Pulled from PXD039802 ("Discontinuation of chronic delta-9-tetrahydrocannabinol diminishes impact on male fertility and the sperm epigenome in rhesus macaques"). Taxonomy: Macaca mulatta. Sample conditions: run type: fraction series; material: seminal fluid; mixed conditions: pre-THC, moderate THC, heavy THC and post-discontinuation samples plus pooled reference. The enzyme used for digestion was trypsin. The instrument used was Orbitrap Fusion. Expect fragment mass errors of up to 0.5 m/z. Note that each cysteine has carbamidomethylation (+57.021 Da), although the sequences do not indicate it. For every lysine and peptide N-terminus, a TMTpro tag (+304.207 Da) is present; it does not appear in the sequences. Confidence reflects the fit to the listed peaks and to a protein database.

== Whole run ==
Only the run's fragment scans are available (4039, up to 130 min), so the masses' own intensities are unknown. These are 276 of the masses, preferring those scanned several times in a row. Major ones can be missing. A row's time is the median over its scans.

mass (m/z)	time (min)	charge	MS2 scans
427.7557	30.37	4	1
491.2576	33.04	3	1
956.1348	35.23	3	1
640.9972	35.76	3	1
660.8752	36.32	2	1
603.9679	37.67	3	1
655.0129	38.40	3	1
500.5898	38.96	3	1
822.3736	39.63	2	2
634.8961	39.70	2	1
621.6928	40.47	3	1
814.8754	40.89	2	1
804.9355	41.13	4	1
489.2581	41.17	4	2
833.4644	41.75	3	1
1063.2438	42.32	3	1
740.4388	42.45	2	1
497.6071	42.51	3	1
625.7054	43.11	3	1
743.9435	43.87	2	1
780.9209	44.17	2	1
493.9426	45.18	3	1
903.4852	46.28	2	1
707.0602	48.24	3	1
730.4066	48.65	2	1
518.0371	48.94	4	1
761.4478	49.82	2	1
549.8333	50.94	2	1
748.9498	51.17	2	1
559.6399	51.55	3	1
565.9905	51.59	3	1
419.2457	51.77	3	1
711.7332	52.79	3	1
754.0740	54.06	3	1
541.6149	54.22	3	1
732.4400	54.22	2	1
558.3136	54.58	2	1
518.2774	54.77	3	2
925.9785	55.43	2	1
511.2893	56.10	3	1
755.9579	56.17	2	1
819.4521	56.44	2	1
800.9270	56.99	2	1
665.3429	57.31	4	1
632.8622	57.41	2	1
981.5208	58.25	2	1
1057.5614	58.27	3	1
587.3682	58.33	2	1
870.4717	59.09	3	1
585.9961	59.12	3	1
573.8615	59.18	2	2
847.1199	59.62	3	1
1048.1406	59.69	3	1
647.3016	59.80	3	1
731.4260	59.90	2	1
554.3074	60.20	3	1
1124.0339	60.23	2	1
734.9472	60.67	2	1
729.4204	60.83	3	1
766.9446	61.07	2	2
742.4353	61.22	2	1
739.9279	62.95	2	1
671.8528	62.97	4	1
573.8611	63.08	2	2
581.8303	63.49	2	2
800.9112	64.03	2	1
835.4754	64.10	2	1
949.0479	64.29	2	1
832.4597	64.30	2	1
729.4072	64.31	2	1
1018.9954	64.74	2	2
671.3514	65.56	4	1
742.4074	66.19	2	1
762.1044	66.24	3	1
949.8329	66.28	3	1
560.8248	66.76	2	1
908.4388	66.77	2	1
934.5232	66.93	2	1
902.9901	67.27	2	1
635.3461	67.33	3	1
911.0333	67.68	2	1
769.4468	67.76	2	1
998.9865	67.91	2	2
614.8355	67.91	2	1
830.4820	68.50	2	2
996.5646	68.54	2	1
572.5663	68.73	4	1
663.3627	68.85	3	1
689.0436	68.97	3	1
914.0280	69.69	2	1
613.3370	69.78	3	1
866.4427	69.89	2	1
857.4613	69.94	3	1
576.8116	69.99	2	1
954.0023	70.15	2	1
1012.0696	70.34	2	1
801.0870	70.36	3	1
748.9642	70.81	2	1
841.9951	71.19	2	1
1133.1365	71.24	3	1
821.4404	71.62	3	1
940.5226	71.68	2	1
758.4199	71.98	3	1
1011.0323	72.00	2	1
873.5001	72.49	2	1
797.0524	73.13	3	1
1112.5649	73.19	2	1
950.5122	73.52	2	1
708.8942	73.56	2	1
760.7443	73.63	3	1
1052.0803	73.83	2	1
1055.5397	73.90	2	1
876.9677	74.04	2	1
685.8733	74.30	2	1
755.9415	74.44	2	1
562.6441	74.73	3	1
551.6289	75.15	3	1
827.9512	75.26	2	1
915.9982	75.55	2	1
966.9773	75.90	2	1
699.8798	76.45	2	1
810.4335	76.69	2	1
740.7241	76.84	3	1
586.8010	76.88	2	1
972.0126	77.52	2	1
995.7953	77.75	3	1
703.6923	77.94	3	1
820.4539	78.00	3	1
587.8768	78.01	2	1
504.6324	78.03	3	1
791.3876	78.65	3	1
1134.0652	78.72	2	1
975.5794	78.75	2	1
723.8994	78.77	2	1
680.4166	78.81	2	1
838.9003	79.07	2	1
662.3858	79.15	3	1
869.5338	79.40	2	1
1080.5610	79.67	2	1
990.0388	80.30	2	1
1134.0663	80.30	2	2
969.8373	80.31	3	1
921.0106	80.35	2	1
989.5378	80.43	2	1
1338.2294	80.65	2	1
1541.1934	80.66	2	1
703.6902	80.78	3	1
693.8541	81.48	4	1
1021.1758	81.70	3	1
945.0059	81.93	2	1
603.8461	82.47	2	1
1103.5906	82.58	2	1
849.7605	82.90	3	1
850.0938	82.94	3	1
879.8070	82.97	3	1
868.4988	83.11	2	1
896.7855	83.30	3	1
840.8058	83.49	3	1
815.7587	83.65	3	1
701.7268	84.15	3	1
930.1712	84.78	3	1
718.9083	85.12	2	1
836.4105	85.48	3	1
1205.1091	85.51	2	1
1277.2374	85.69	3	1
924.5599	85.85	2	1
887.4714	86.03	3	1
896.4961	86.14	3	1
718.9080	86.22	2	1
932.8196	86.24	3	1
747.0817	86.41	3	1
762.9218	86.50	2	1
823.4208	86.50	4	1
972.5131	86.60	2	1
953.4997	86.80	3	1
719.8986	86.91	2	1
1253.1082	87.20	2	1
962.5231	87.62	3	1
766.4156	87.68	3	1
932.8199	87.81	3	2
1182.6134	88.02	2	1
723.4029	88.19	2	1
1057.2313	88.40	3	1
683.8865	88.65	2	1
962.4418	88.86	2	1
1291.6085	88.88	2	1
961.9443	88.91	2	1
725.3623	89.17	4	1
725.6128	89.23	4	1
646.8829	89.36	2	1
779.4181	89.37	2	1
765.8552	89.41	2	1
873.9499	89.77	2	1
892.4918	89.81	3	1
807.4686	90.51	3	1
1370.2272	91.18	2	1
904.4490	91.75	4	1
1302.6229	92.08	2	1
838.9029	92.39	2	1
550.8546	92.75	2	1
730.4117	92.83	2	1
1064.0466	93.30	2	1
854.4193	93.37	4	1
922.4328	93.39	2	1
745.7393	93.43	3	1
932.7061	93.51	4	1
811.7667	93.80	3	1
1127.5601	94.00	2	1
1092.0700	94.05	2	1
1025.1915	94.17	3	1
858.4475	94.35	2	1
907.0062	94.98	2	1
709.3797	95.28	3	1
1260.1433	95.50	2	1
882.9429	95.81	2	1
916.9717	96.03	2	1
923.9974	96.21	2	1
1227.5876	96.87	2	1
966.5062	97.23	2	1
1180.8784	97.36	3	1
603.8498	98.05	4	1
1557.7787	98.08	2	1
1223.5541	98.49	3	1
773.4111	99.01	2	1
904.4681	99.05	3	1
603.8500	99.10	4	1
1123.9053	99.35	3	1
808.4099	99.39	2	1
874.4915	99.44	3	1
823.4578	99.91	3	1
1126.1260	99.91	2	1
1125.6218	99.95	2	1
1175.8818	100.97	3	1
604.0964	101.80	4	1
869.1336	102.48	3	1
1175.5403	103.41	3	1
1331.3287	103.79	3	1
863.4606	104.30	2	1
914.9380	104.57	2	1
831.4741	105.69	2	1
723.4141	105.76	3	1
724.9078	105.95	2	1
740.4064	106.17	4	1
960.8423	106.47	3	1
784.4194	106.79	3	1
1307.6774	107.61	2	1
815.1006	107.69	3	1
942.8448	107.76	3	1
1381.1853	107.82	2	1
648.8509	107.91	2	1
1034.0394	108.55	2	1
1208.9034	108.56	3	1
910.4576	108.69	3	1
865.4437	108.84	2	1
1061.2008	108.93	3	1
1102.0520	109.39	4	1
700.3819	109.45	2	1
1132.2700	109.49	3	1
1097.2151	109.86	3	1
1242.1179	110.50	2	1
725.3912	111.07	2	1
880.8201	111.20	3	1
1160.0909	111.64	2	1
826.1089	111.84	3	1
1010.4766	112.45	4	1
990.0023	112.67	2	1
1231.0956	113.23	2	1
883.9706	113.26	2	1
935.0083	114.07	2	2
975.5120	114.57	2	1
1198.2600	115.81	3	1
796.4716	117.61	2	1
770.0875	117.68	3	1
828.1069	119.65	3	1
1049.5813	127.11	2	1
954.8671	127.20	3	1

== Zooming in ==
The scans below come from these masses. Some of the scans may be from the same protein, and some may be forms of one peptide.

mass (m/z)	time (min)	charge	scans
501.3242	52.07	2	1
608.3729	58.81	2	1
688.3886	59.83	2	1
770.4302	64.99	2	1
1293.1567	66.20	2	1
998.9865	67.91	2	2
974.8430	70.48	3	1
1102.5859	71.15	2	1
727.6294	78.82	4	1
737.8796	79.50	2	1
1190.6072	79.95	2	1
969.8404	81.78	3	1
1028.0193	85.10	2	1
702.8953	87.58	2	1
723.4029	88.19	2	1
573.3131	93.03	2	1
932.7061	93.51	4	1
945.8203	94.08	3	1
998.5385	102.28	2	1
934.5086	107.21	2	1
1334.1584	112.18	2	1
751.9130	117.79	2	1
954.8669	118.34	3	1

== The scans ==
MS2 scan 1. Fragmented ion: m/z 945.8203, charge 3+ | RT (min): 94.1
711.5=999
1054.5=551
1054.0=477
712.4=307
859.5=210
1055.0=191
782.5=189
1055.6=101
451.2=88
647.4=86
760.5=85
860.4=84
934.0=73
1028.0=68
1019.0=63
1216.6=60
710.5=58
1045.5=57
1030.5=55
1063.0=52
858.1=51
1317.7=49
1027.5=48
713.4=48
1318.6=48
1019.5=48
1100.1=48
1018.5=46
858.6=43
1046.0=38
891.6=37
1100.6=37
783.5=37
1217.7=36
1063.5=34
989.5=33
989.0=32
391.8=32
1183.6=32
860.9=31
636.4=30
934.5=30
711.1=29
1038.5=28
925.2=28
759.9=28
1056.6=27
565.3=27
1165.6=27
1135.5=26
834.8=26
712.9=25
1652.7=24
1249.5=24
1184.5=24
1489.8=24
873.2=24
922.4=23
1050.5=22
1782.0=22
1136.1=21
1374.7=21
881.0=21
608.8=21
Assigned peaks: 391.8 y4^2, 451.2 y1, 647.4 b4, 711.5 y3, 712.4 y3 isotope, 759.9 y11^2, 760.5 b5, 782.5 y4, 783.5 y4 isotope, 859.5 b6, 860.4 b6 isotope, 989.0 y15^2, 1018.5 b17-H2O^2, 1027.5 b17^2, 1030.5 b8, 1054.5 b18-H2O^2, 1055.6 y7, 1056.6 y7 isotope, 1063.0 b18^2, 1165.6 y8-H2O, 1183.6 y8, 1184.5 y8 isotope, 1216.6 b9, 1217.7 b9 isotope, 1317.7 b10, 1318.6 b10 isotope, 1374.7 b11, 1489.8 b12, 1652.7 b13
Likeliest peptide: GQ[+0.9840]GVLVGNWTGDYQDGTAPYK (good, 90%)
Protein: Protein-glutamine gamma-glutamyltransferase 4 (TGM4, A0A5F8AHV0)

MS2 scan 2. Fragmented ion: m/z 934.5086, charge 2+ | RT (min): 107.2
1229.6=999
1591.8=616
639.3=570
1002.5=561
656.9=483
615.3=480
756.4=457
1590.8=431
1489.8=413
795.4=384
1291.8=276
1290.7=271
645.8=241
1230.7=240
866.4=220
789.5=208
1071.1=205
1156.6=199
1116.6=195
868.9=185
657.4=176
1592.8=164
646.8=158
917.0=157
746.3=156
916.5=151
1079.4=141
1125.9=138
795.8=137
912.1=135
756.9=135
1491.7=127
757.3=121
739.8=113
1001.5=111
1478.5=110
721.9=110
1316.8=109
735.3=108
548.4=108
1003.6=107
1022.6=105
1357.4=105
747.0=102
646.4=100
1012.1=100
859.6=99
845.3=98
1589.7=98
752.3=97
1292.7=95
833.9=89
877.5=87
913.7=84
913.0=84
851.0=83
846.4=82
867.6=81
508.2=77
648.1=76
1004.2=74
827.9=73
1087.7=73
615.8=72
Assigned peaks: 548.4 b3, 639.3 y6, 752.3 y7, 789.5 b5, 866.4 y8, 867.6 y8 isotope, 1002.5 b7, 1003.6 b7 isotope, 1079.4 y10, 1116.6 b8, 1229.6 b9, 1230.7 b9 isotope, 1316.8 b10
Likeliest peptide: TAALQNVNISGSFEL (good, 85%)
Protein: Protein-glutamine gamma-glutamyltransferase 4 (TGM4, A0A5F8AHV0)

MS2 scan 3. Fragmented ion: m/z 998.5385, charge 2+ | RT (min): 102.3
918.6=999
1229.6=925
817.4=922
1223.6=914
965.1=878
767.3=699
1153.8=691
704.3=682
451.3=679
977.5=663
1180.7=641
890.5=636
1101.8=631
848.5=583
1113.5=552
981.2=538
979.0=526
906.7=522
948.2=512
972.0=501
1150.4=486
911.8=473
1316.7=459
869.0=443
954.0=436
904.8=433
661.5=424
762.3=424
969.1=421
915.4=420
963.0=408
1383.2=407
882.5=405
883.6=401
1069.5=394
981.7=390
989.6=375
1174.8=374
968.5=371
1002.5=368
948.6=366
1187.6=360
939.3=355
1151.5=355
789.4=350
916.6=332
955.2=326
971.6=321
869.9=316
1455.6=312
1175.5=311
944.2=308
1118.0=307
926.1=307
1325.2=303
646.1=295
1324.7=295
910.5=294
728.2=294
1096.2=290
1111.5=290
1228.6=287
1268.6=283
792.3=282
Compared with scan 2, this peptide measures about 128.06 Da heavier. Recurring here: that scan's b5, b7, b9 and b10. Shifted by that mass: that scan's y6 to 767.3 (y7 here).
Assigned peaks: 661.5 b4, 767.3 y7, 789.4 b5, 989.6 p-H2O^2, 1002.5 b7, 1229.6 b9, 1316.7 b10
Likeliest peptide: TAALQNVNISGSFELQ (tentative, 50%)
Protein: Protein-glutamine gamma-glutamyltransferase 4 (TGM4, A0A5F8AHV0), if the peptide is right

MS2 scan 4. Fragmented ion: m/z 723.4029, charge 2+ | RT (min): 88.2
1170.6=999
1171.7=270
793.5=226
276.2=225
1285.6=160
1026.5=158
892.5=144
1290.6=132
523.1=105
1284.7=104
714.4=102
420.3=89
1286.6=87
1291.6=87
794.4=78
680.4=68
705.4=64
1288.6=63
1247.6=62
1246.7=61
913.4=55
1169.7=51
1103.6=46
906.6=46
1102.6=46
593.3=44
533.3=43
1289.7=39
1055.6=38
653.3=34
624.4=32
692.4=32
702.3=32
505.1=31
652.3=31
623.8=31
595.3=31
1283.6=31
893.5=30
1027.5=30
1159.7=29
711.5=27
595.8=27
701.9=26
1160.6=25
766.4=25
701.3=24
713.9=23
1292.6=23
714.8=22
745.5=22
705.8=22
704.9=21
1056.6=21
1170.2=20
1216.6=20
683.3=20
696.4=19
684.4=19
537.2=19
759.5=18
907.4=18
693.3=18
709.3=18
Assigned peaks: 276.2 y2, 420.3 b1, 533.3 b2, 537.2 y4-NH3, 652.3 a3, 653.3 y5, 680.4 b3, 714.4 p-H2O^2, 766.4 y6, 793.5 b4, 794.4 b4 isotope, 892.5 b5, 893.5 b5 isotope, 913.4 y7, 1026.5 y8, 1027.5 y8 isotope, 1055.6 b6, 1056.6 b6 isotope, 1170.6 b7, 1171.7 b7 isotope
Likeliest peptide: DIFIVYDTR (firm, 99%)
Protein: Protein-glutamine gamma-glutamyltransferase 4 (TGM4, A0A5F8AHV0)

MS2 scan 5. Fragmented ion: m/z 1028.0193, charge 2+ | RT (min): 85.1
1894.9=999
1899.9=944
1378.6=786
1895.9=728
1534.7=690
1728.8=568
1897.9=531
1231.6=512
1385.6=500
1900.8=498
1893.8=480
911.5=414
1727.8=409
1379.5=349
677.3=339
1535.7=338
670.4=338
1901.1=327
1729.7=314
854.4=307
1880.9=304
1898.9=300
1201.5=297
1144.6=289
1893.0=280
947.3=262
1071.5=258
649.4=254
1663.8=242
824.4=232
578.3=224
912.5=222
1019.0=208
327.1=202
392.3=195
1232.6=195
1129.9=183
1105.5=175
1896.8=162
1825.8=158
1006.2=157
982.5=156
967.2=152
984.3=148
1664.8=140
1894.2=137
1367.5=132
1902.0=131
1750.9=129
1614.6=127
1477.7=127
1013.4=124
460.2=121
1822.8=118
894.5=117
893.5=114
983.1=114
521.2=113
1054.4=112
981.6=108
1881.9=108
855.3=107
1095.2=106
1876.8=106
Assigned peaks: 392.3 b1, 460.2 y4, 521.2 b2, 578.3 b3, 649.4 a4, 670.4 y6, 677.3 b4, 824.4 b5, 854.4 y8, 855.3 y8 isotope, 893.5 y9-H2O, 894.5 y9-NH3, 911.5 y9, 912.5 y9 isotope, 984.3 b6, 1019.0 p-H2O^2, 1071.5 y10, 1144.6 b7, 1201.5 b8, 1231.6 y11, 1232.6 y11 isotope, 1367.5 b10-H2O, 1378.6 y12, 1379.5 y12 isotope, 1385.6 b10, 1477.7 y13, 1534.7 y14, 1535.7 y14 isotope, 1663.8 y15, 1664.8 y15 isotope, 1750.9 b14-NH3, 1880.9 b15, 1881.9 b15 isotope
Likeliest peptide: SQ[+0.9840]GVFCCGPSPLTAIR (firm, 99%)
Protein: Protein-glutamine gamma-glutamyltransferase 4 (TGM4, A0A5F8AHV0)

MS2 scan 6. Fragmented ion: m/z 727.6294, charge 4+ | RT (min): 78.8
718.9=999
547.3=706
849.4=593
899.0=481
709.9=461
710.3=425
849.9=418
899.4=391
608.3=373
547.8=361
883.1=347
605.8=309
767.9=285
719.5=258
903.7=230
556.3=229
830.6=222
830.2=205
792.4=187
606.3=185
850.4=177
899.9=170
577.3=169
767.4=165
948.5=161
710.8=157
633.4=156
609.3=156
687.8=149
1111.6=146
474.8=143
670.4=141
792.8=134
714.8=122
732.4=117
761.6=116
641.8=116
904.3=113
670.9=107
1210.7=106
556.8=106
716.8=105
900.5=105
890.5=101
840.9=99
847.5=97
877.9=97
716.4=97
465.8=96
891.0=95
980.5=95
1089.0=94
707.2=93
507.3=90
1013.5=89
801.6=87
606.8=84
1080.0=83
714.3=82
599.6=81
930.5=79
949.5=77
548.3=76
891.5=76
Assigned peaks: 507.3 y4, 608.3 y5, 609.3 y5 isotope, 633.4 b3, 732.4 b4, 792.4 y11^2, 830.6 y19^3 or b5-NH3, 847.5 b5, 849.4 y12^2, 877.9 b13^2, 899.0 y13^2, 930.5 b6-H2O, 948.5 b6, 949.5 b6 isotope, 980.5 y14^2, 1111.6 b7, 1210.7 b8
Likeliest peptide: NLTVDTYVNEN[+0.9840]GEKITNMSR (good, 95%)
Protein: Protein-glutamine gamma-glutamyltransferase 4 (TGM4, A0A5F8AHV0)

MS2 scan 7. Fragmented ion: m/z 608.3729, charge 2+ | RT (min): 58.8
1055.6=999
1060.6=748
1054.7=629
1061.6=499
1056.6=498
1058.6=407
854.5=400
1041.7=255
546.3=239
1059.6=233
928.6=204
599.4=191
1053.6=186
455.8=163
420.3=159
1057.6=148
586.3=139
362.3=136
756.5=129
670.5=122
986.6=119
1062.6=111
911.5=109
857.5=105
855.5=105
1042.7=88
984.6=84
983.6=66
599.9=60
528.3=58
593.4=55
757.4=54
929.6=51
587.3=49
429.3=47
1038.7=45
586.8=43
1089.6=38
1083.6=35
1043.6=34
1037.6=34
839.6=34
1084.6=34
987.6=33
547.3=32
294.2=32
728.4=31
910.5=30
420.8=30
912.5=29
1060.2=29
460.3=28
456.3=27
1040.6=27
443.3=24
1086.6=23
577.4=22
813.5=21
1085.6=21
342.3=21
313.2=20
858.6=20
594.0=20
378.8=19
Against scan 5, the neutral mass is about 839.29 Da lighter. The peaks in common include that scan's y4, y6 and y8. Shifted by that mass: scan 5's b8 to 362.3 (b1 here), b10 to 546.3 (b3 here), b15 to 1041.7 (b8 here).
Assigned peaks: 342.3 y3-NH3, 362.3 b1, 443.3 y4-NH3, 460.3 y4, 528.3 b3-H2O, 546.3 b3, 547.3 b3 isotope, 599.4 p-H2O^2, 670.5 y6, 756.5 b5, 839.6 b6-H2O, 854.5 y8, 855.5 y8 isotope, 857.5 b6, 858.6 b6 isotope, 910.5 b7-H2O, 928.6 b7, 929.6 b7 isotope, 1041.7 b8, 1042.7 b8 isotope
Likeliest peptide: GPSPLTAIR (firm, 99%)
Protein: Protein-glutamine gamma-glutamyltransferase 4 (TGM4, A0A5F8AHV0)

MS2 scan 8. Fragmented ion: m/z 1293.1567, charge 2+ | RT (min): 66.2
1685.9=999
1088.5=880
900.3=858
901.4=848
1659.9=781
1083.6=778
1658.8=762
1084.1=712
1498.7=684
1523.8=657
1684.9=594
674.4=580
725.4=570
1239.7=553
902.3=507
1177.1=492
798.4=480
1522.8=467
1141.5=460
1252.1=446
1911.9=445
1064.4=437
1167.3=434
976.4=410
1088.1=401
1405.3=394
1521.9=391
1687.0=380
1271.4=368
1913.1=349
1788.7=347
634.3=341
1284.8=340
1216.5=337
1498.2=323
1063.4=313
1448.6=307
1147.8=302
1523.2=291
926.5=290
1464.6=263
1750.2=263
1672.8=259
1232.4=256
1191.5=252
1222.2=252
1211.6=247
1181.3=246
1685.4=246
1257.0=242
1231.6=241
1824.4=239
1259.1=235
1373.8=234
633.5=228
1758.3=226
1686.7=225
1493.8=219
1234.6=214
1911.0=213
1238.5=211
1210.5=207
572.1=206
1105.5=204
Assigned peaks: 634.3 b3, 674.4 y6, 900.3 y8, 926.5 b5, 1063.4 y9, 1493.8 a7, 1521.9 b7, 1658.8 y11, 1659.9 y11 isotope, 1684.9 b8, 1911.0 b10
Likeliest peptide: DITYEYKYPEGSPEER isolated at M+1 (good, 90%)
Protein: Protein-glutamine gamma-glutamyltransferase 4 (TGM4, A0A5F8AHV0)

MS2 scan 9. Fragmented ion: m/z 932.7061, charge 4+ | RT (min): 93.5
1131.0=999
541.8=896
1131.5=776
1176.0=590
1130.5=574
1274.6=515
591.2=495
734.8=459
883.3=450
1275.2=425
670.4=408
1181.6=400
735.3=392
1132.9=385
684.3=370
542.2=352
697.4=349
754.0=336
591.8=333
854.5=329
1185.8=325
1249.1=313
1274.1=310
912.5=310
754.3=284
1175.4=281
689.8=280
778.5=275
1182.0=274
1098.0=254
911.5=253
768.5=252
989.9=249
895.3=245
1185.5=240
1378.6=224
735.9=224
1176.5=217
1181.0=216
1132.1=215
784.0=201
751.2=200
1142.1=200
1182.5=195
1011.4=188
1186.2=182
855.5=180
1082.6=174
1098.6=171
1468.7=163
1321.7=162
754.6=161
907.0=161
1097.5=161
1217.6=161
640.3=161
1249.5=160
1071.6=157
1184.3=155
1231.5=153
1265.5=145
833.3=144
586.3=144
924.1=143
Compared with scan 5, this peptide measures about 1672.77 Da heavier. Shared peaks include that scan's y6, y8, y9, y10, y11 and y12.
Assigned peaks: 640.3 b3, 670.4 y6, 689.8 y12^2, 697.4 b4, 754.0 y20^3, 854.5 y8, 855.5 y8 isotope, 911.5 y9, 989.9 b15^2, 1011.4 b6, 1071.6 y10, 1098.0 b17^2, 1131.0 y20^2, 1176.0 b19^2, 1181.0 y21^2, 1181.6 b8, 1231.5 y11, 1249.1 b20^2, 1274.1 y23^2, 1378.6 y12, 1468.7 b11
Likeliest peptide: GYDGWQAVDATPQERSQGVFCCGPSPLTAIR (firm, 99%)
Protein: Protein-glutamine gamma-glutamyltransferase 4 (TGM4, A0A5F8AHV0)

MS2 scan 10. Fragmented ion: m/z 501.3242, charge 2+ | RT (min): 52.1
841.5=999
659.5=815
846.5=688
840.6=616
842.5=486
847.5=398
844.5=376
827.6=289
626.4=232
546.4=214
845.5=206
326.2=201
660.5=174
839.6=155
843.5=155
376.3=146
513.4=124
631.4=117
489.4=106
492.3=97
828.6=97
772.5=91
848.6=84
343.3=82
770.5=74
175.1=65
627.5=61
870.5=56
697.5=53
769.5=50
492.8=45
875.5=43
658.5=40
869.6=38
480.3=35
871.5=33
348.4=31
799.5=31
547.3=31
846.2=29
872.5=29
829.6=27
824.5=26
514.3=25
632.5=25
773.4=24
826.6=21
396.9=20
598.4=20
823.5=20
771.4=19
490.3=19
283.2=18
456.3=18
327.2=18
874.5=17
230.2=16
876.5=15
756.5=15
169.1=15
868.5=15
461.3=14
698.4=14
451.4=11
Assigned peaks: 175.1 y1, 326.2 y3-NH3, 343.3 y3, 348.4 a1, 376.3 b1, 489.4 b2, 490.3 b2 isotope, 492.3 p-H2O^2, 513.4 y5, 514.3 y5 isotope, 546.4 b3, 547.3 b3 isotope, 626.4 y6, 627.5 y6 isotope, 631.4 a4, 659.5 b4, 660.5 b4 isotope, 756.5 b5, 799.5 a6, 827.6 b6, 828.6 b6 isotope
Likeliest peptide: ALGIPAR (firm, 99%)
Protein: Protein-glutamine gamma-glutamyltransferase 4 (TGM4, A0A5F8AHV0)

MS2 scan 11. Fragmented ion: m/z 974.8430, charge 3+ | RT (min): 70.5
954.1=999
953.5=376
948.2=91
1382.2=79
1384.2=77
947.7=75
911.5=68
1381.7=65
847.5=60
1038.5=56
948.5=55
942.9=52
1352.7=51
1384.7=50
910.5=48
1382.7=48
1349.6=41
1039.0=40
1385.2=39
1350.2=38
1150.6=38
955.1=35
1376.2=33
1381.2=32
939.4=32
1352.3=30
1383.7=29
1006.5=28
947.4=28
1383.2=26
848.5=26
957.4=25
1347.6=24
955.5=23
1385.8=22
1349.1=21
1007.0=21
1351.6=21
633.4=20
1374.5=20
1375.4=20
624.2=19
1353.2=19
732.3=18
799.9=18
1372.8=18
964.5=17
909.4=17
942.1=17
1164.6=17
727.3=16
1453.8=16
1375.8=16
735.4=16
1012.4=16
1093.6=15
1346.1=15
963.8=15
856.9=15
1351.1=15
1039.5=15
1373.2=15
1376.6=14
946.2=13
Against scan 6, this peptide measures about 15.02 Da heavier. The peaks in common include scan 6's b3, b5 and b6.
Assigned peaks: 633.4 b3, 847.5 b5, 848.5 b5 isotope, 948.2 b6, 1038.5 y15^2
Likeliest peptide: NLTVDTYVNENGEKITNM[+15.9949]SR (good, 90%)
Protein: Protein-glutamine gamma-glutamyltransferase 4 (TGM4, A0A5F8AHV0)

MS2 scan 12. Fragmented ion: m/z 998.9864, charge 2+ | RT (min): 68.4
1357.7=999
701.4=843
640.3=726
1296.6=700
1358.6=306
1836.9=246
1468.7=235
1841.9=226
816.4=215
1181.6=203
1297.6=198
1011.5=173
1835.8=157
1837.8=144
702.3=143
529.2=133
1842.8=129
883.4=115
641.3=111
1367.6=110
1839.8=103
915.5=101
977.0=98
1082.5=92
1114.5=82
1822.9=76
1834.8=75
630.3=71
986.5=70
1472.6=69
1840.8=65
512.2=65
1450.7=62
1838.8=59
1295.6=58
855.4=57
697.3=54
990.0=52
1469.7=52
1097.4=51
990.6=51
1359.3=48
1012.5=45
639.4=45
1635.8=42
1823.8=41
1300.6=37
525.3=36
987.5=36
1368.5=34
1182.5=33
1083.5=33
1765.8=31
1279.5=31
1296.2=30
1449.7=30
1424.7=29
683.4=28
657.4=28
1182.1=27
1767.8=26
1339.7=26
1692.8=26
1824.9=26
Relative to scan 9, this peptide measures about 1730.84 Da lighter. Shared peaks include that scan's b3, b4, b6, b8 and b11.
Assigned peaks: 512.2 y4-NH3, 525.3 b2, 529.2 y4, 630.3 y5, 640.3 b3, 641.3 b3 isotope, 683.4 y6-H2O, 697.3 b4, 701.4 y6, 702.3 y6 isotope, 816.4 y7, 855.4 a5, 883.4 b5, 915.5 y8, 986.5 y9, 987.5 y9 isotope, 990.0 p-H2O^2, 1011.5 b6, 1012.5 b6 isotope, 1082.5 b7, 1083.5 b7 isotope, 1097.4 y10-NH3, 1114.5 y10, 1181.6 b8, 1279.5 b9-NH3, 1296.6 b9, 1297.6 b9 isotope, 1300.6 y11, 1357.7 y12, 1358.6 y12 isotope, 1367.6 b10, 1368.5 b10 isotope, 1450.7 b11-H2O, 1468.7 b11, 1469.7 b11 isotope, 1472.6 y13, 1635.8 y14, 1822.9 b14, 1823.8 b14 isotope
Likeliest peptide: GYDGWQAVDATPQER (firm, 99%)
Protein: Protein-glutamine gamma-glutamyltransferase 4 (TGM4, A0A5F8AHV0)

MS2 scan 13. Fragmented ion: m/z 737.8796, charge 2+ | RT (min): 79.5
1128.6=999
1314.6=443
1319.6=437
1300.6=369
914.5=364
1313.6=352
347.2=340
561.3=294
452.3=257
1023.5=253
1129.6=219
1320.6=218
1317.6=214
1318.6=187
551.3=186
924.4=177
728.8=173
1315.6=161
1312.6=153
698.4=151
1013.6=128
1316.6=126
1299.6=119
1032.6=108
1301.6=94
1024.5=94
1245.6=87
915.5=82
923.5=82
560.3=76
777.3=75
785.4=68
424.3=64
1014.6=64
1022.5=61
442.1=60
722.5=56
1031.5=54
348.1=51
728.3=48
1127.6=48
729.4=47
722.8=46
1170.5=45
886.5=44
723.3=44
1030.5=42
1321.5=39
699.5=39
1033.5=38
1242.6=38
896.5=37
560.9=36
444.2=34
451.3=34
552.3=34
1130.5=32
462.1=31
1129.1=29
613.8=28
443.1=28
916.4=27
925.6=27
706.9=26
Assigned peaks: 347.2 y3, 424.3 a1, 444.2 y4-H2O, 452.3 b1, 462.1 y4, 551.3 b2, 552.3 b2 isotope, 561.3 y5, 698.4 b3, 699.5 b3 isotope, 728.8 p-H2O^2, 777.3 y7, 785.4 b4, 886.5 a5, 896.5 b5-H2O, 914.5 b5, 915.5 b5 isotope, 924.4 y8, 1013.6 b6, 1014.6 b6 isotope, 1023.5 y9, 1024.5 y9 isotope, 1128.6 b7, 1300.6 b9, 1301.6 b9 isotope
Likeliest peptide: FVFSEVN[+0.9840]GDR (good, 95%)
Protein: Protein-glutamine gamma-glutamyltransferase 4 (TGM4, A0A5F8AHV0)

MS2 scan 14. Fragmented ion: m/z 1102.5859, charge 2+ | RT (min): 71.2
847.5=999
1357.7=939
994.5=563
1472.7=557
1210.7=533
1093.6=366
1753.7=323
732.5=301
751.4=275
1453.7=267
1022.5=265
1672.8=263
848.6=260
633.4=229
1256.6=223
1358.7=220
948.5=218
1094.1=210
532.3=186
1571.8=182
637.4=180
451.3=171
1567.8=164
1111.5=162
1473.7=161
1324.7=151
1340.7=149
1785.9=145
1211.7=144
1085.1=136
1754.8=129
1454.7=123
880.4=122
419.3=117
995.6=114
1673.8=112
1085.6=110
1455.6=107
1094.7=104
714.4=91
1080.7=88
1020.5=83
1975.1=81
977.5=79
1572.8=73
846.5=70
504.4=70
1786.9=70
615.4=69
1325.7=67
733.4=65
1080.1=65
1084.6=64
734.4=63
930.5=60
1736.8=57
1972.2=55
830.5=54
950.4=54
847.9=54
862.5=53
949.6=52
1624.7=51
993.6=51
Compared with scan 6, this peptide measures about 703.33 Da lighter. Shared peaks include scan 6's b3, b4, b5, b6, b7 and b8.
Assigned peaks: 419.3 b1, 451.3 y1, 504.4 a2, 532.3 b2, 615.4 b3-H2O, 633.4 b3, 637.4 y3, 714.4 b4-H2O, 732.5 b4, 751.4 y4, 830.5 b5-NH3, 847.5 b5, 862.5 y5-H2O, 880.4 y5, 930.5 b6-H2O, 948.5 b6, 949.6 b6 isotope, 977.5 y6-NH3, 994.5 y6, 995.6 y6 isotope, 1111.5 b7, 1210.7 b8, 1211.7 b8 isotope, 1256.6 y8, 1324.7 b9, 1325.7 b9 isotope, 1340.7 y9-NH3, 1357.7 y9, 1358.7 y9 isotope, 1453.7 b10, 1472.7 y10, 1473.7 y10 isotope, 1567.8 b11, 1571.8 y11, 1572.8 y11 isotope, 1624.7 b12, 1672.8 y12, 1673.8 y12 isotope, 1736.8 b13-NH3, 1753.7 b13, 1754.8 b13 isotope, 1785.9 y13, 1786.9 y13 isotope
Likeliest peptide: NLTVDTYVNENGEK (firm, 99%)
Protein: Protein-glutamine gamma-glutamyltransferase 4 (TGM4, A0A5F8AHV0)

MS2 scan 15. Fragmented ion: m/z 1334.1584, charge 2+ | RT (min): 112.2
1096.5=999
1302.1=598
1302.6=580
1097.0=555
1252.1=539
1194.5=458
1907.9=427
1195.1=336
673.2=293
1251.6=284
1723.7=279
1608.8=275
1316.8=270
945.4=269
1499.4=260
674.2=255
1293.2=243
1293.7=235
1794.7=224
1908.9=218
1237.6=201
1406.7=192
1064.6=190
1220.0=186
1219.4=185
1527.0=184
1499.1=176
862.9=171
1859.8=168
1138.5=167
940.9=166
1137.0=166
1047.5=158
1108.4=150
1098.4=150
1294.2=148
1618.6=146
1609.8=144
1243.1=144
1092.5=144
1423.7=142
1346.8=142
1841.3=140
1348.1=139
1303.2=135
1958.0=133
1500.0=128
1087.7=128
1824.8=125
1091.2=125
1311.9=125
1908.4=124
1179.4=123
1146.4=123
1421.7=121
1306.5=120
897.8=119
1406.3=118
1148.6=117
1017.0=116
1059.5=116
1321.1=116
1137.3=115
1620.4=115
Assigned peaks: 945.4 b5, 1059.5 y10, 1064.6 a6, 1092.5 b6, 1096.5 b17^2, 1179.4 b7, 1194.5 b19^2, 1252.1 b20^2, 1406.7 b9, 1608.8 b11, 1609.8 b11 isotope, 1723.7 b12, 1794.7 b13, 1859.8 y17, 1907.9 b14
Likeliest peptide: ENFLHM[+15.9949]SVQSDDALLGNPVNF (firm, 99%)
Protein: Protein-glutamine gamma-glutamyltransferase 4 (TGM4, A0A5F8AHV0)

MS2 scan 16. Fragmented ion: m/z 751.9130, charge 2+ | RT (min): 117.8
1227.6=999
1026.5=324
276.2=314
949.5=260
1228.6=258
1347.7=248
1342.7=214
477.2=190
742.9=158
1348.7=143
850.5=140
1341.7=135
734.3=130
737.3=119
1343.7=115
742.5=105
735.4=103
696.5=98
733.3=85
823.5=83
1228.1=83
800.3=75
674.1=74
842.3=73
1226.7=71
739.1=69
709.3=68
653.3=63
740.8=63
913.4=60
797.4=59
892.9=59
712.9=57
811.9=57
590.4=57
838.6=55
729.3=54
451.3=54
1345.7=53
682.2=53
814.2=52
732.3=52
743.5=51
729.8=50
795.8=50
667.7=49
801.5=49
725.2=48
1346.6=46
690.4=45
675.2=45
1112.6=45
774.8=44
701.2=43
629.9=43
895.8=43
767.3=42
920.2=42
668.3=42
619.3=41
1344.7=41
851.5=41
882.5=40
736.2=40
Relative to scan 4, this peptide measures about 57.02 Da heavier. The peaks in common include scan 4's y2, y5, y7 and y8. Moved by the same mass: scan 4's b1 to 477.2 (b2 here), b2 to 590.4 (b3 here), b3 to 737.3 (b4 here), b4 to 850.5 (b5 here), b5 to 949.5 (b6 here).
Assigned peaks: 276.2 y2, 477.2 b2, 590.4 b3, 653.3 y5, 709.3 a4, 737.3 b4, 742.9 p-H2O^2, 850.5 b5, 851.5 b5 isotope, 913.4 y7, 949.5 b6, 1026.5 y8, 1112.6 b7, 1227.6 b8
Likeliest peptide: GDIFIVYDTR (firm, 99%)
Protein: Protein-glutamine gamma-glutamyltransferase 4 (TGM4, A0A5F8AHV0)

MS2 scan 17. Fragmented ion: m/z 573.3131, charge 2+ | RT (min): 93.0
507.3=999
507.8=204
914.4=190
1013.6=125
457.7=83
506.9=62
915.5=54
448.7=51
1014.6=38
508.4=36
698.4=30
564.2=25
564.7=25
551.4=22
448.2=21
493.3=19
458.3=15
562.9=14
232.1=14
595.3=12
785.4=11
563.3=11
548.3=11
Compared with scan 13, the neutral mass is about 329.13 Da lighter. The peaks in common include that scan's b2, b3, b4, b5 and b6. Moved by the same mass: that scan's y5 to 232.1 (y2 here), y7 to 448.2 (y4 here).
Assigned peaks: 232.1 y2, 448.2 y4, 551.4 b2, 564.2 p-H2O^2, 698.4 b3, 785.4 b4, 914.4 b5, 915.5 b5 isotope, 1013.6 b6, 1014.6 b6 isotope
Likeliest peptide: FVFSEVN (firm, 99%)
Protein: Protein-glutamine gamma-glutamyltransferase 4 (TGM4, A0A5F8AHV0)

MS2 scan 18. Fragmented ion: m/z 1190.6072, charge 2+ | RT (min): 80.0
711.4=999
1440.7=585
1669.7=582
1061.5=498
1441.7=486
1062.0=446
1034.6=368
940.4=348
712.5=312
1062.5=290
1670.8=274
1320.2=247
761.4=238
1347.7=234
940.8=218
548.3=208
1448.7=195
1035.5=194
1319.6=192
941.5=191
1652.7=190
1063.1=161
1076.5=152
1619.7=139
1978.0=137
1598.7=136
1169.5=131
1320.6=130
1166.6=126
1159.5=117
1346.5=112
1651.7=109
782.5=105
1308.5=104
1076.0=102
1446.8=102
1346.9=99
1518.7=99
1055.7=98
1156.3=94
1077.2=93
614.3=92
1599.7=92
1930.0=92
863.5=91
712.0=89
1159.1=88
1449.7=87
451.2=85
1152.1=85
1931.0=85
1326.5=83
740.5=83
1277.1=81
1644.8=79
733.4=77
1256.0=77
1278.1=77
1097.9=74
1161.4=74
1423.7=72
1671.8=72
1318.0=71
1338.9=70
Against scan 1, this peptide measures about 455.24 Da lighter. Shared peaks include that scan's y1, y3, y4 and y7. Shifted by that mass: that scan's b9 to 761.4 (b4 here), b12 to 1034.6 (b7 here).
Assigned peaks: 451.2 y1, 614.3 y2, 711.4 y3, 733.4 a4, 761.4 b4, 782.5 y4, 940.4 y6, 1034.6 b7, 1035.5 b7 isotope, 1055.7 y7, 1166.6 y8-NH3, 1308.5 b9-NH3, 1346.5 y9, 1423.7 b10-NH3, 1440.7 b10, 1441.7 b10 isotope, 1518.7 y11, 1598.7 b12, 1599.7 b12 isotope, 1619.7 y12, 1651.7 b13-H2O, 1652.7 b13-NH3, 1669.7 b13, 1670.8 b13 isotope, 1930.0 b15, 1931.0 b15 isotope
Likeliest peptide: VGNWTGDYQDGTAPYK (firm, 99%)
Protein: Protein-glutamine gamma-glutamyltransferase 4 (TGM4, A0A5F8AHV0)

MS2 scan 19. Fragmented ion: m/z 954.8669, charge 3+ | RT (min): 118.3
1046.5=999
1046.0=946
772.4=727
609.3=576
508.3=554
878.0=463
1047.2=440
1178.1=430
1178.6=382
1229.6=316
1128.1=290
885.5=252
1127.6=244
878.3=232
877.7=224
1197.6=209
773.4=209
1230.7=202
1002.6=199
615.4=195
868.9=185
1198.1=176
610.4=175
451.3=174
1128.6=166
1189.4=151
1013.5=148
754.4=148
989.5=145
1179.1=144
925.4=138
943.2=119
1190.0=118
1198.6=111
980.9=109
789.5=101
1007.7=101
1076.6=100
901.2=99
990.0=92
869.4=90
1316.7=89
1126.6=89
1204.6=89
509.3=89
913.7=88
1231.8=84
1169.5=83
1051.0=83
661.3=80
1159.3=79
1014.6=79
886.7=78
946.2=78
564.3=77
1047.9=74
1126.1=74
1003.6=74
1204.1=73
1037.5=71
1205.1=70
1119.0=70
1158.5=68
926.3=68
Relative to scan 2, this peptide measures about 994.58 Da heavier. The peaks in common include that scan's b5, b7 and b10.
Assigned peaks: 451.3 y1, 508.3 y2, 509.3 y2 isotope, 564.3 y7^2, 609.3 y3, 610.4 y3 isotope, 661.3 b4, 754.4 y4-H2O, 772.4 y4, 773.4 y4 isotope, 789.5 b5, 868.9 b14^2, 885.5 y5, 925.4 b15^2, 989.5 b16^2, 1002.6 b7, 1003.6 b7 isotope, 1013.5 y6, 1014.6 y6 isotope, 1046.5 b17^2, 1126.6 y7, 1127.6 b18^2, 1158.5 y18^2, 1178.1 b19^2, 1197.6 b20-H2O^2, 1229.6 b9 or y20^2, 1316.7 b10
Likeliest peptide: TAALQNVNISGSFELQLYTGK (firm, 99%)
Protein: Protein-glutamine gamma-glutamyltransferase 4 (TGM4, A0A5F8AHV0)

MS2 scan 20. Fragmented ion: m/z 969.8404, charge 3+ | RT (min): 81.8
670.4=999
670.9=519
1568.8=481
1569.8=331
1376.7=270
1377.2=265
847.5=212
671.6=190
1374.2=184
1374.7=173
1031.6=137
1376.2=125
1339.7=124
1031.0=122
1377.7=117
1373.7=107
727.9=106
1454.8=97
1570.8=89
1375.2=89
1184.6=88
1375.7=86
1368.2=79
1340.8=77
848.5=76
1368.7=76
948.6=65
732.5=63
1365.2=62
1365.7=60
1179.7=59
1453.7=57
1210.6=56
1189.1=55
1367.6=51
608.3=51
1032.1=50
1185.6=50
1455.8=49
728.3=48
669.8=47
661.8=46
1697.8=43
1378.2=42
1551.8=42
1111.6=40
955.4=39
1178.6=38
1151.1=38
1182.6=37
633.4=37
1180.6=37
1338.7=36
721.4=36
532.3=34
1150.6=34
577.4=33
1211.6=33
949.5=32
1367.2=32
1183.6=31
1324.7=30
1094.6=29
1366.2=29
The same neutral mass as scan 6, at another charge, but 3 min later. Shared peaks include scan 6's b3, b4, b5, b6, b7, b8 and y5.
Assigned peaks: 532.3 b2, 577.4 y7^2, 608.3 y5, 633.4 b3, 670.4 y9^2, 721.4 y6, 732.5 b4, 847.5 b5, 848.5 b5 isotope, 948.6 b6, 949.5 b6 isotope, 1031.0 y15^2, 1111.6 b7, 1150.6 b15^2, 1210.6 b8, 1211.6 b8 isotope, 1324.7 b9, 1339.7 y9, 1340.8 y9 isotope, 1367.2 b19^2, 1453.7 b10, 1454.8 y10, 1455.8 y10 isotope, 1551.8 b11-NH3, 1568.8 b11, 1569.8 b11 isotope, 1697.8 y12
Likeliest peptide: NLTVDTYVNEN[+0.9840]GEKITNMSR (firm, 99%)
Protein: Protein-glutamine gamma-glutamyltransferase 4 (TGM4, A0A5F8AHV0)

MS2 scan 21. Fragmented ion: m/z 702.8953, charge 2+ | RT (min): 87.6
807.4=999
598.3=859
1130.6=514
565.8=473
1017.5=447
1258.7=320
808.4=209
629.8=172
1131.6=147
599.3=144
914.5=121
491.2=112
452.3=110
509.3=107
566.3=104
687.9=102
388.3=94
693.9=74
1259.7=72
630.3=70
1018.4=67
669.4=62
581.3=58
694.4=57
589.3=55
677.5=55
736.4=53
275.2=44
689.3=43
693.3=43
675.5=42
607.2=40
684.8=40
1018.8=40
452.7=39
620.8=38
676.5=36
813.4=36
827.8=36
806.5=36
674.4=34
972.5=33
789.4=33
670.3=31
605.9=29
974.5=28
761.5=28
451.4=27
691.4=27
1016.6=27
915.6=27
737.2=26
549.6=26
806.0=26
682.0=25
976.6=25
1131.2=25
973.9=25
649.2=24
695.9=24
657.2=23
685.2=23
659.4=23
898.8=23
Assigned peaks: 275.2 y2, 388.3 y3, 491.2 b1, 581.3 y5-NH3, 598.3 y5, 599.3 y5 isotope, 649.2 b3, 669.4 y6, 670.3 y6 isotope, 693.9 p-H2O^2, 736.4 b4, 737.2 b4 isotope, 789.4 b5-H2O, 807.4 b5, 808.4 b5 isotope, 813.4 y8, 914.5 y9, 915.6 y9 isotope, 1017.5 b7, 1018.4 b7 isotope, 1130.6 b8, 1258.7 b9, 1259.7 b9 isotope
Likeliest peptide: WTGSAPILQQ (firm, 99%)
Protein: Protein-glutamine gamma-glutamyltransferase 4 (TGM4, A0A5F8AHV0)

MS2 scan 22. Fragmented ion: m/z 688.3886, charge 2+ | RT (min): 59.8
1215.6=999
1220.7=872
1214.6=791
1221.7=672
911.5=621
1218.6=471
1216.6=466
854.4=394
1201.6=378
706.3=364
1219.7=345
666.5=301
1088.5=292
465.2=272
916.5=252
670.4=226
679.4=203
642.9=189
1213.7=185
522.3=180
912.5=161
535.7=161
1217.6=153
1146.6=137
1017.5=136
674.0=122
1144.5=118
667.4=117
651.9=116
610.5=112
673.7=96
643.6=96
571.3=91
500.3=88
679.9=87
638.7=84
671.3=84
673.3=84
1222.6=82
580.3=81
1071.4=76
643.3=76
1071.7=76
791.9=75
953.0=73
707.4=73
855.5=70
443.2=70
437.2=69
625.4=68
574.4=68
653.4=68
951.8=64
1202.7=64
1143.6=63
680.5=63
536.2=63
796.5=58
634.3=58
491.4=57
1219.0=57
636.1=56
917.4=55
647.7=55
Compared with scan 7, the neutral mass is about 160.03 Da heavier. Recurring here: that scan's y6 and y8. Shifted by that mass: scan 7's b1 to 522.3 (b2 here), b3 to 706.3 (b4 here), b5 to 916.5 (b6 here), b6 to 1017.5 (b7 here), b7 to 1088.5 (b8 here).
Assigned peaks: 437.2 a1, 443.2 y4-NH3, 465.2 b1, 522.3 b2, 653.4 y6-NH3, 670.4 y6, 671.3 y6 isotope, 679.4 p-H2O^2, 706.3 b4, 707.4 b4 isotope, 854.4 y8, 855.5 y8 isotope, 911.5 y9, 912.5 y9 isotope, 916.5 b6, 917.4 b6 isotope, 1017.5 b7, 1088.5 b8, 1201.6 b9, 1202.7 b9 isotope
Likeliest peptide: CGPSPLTAIR (firm, 99%)
Protein: Protein-glutamine gamma-glutamyltransferase 4 (TGM4, A0A5F8AHV0)

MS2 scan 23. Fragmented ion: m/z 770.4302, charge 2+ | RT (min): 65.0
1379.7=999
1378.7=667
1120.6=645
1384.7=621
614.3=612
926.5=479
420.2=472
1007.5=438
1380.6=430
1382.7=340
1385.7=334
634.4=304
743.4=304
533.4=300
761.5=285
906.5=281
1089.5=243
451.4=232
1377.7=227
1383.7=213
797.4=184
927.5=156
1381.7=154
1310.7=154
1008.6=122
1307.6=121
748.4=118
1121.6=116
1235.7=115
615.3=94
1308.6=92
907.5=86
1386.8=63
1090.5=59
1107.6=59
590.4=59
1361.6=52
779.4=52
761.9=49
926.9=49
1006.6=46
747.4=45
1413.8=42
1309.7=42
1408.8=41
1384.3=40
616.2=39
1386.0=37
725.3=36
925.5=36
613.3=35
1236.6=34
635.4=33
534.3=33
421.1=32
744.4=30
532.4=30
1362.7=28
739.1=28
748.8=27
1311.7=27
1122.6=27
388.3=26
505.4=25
Assigned peaks: 420.2 b1, 421.1 b1 isotope, 451.4 y1, 505.4 a2, 533.4 b2, 534.3 b2 isotope, 614.3 y2, 615.3 y2 isotope, 634.4 b3, 635.4 b3 isotope, 725.3 y3-H2O, 743.4 y3, 744.4 y3 isotope, 761.5 p-H2O^2, 779.4 b4-H2O, 797.4 b4, 906.5 y4, 907.5 y4 isotope, 926.5 b5, 1007.5 y5, 1008.6 y5 isotope, 1089.5 b6, 1090.5 b6 isotope, 1120.6 y6, 1121.6 y6 isotope
Likeliest peptide: DITYEYK (firm, 99%)
Protein: Protein-glutamine gamma-glutamyltransferase 4 (TGM4, A0A5F8AHV0)

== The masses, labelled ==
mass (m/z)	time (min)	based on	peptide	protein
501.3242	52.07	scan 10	ALGIPAR	TGM4
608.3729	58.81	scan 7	GPSPLTAIR	TGM4
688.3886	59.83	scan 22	CGPSPLTAIR	TGM4
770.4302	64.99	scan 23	DITYEYK	TGM4
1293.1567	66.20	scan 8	DITYEYKYPEGSPEER isolated at M+1	TGM4
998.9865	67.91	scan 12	GYDGWQAVDATPQER	TGM4
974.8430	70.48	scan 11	NLTVDTYVNENGEKITNM[+15.9949]SR	TGM4
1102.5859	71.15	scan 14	NLTVDTYVNENGEK	TGM4
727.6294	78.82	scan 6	NLTVDTYVNEN[+0.9840]GEKITNMSR	TGM4
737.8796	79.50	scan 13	FVFSEVN[+0.9840]GDR	TGM4
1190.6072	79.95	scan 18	VGNWTGDYQDGTAPYK	TGM4
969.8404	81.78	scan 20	NLTVDTYVNEN[+0.9840]GEKITNMSR	TGM4
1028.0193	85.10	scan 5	SQ[+0.9840]GVFCCGPSPLTAIR	TGM4
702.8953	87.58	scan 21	WTGSAPILQQ	TGM4
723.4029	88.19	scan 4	DIFIVYDTR	TGM4
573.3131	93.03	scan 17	FVFSEVN	TGM4
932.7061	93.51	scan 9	GYDGWQAVDATPQERSQGVFCCGPSPLTAIR	TGM4
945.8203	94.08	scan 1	GQ[+0.9840]GVLVGNWTGDYQDGTAPYK	TGM4
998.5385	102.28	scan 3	TAALQNVNISGSFELQ (uncertain)	TGM4, if the peptide is right
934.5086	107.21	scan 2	TAALQNVNISGSFEL	TGM4
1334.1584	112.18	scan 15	ENFLHM[+15.9949]SVQSDDALLGNPVNF	TGM4
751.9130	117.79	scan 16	GDIFIVYDTR	TGM4
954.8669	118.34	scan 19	TAALQNVNISGSFELQLYTGK	TGM4

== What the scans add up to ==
- Scans 1, 2, 4, 5, 6, 7, 8, 9, 10, 11, 12, 13, 14, 15, 16, 17, 18, 19, 20, 21, 22 and 23: 20 peptides of Protein-glutamine gamma-glutamyltransferase 4 (TGM4, A0A5F8AHV0). These scans cover residues 225-255, 281-287, 301-320, 342-372, 374-393, 433-448, 470-490 and 498-518 of its 684 residues. Scan 3 may belong here too.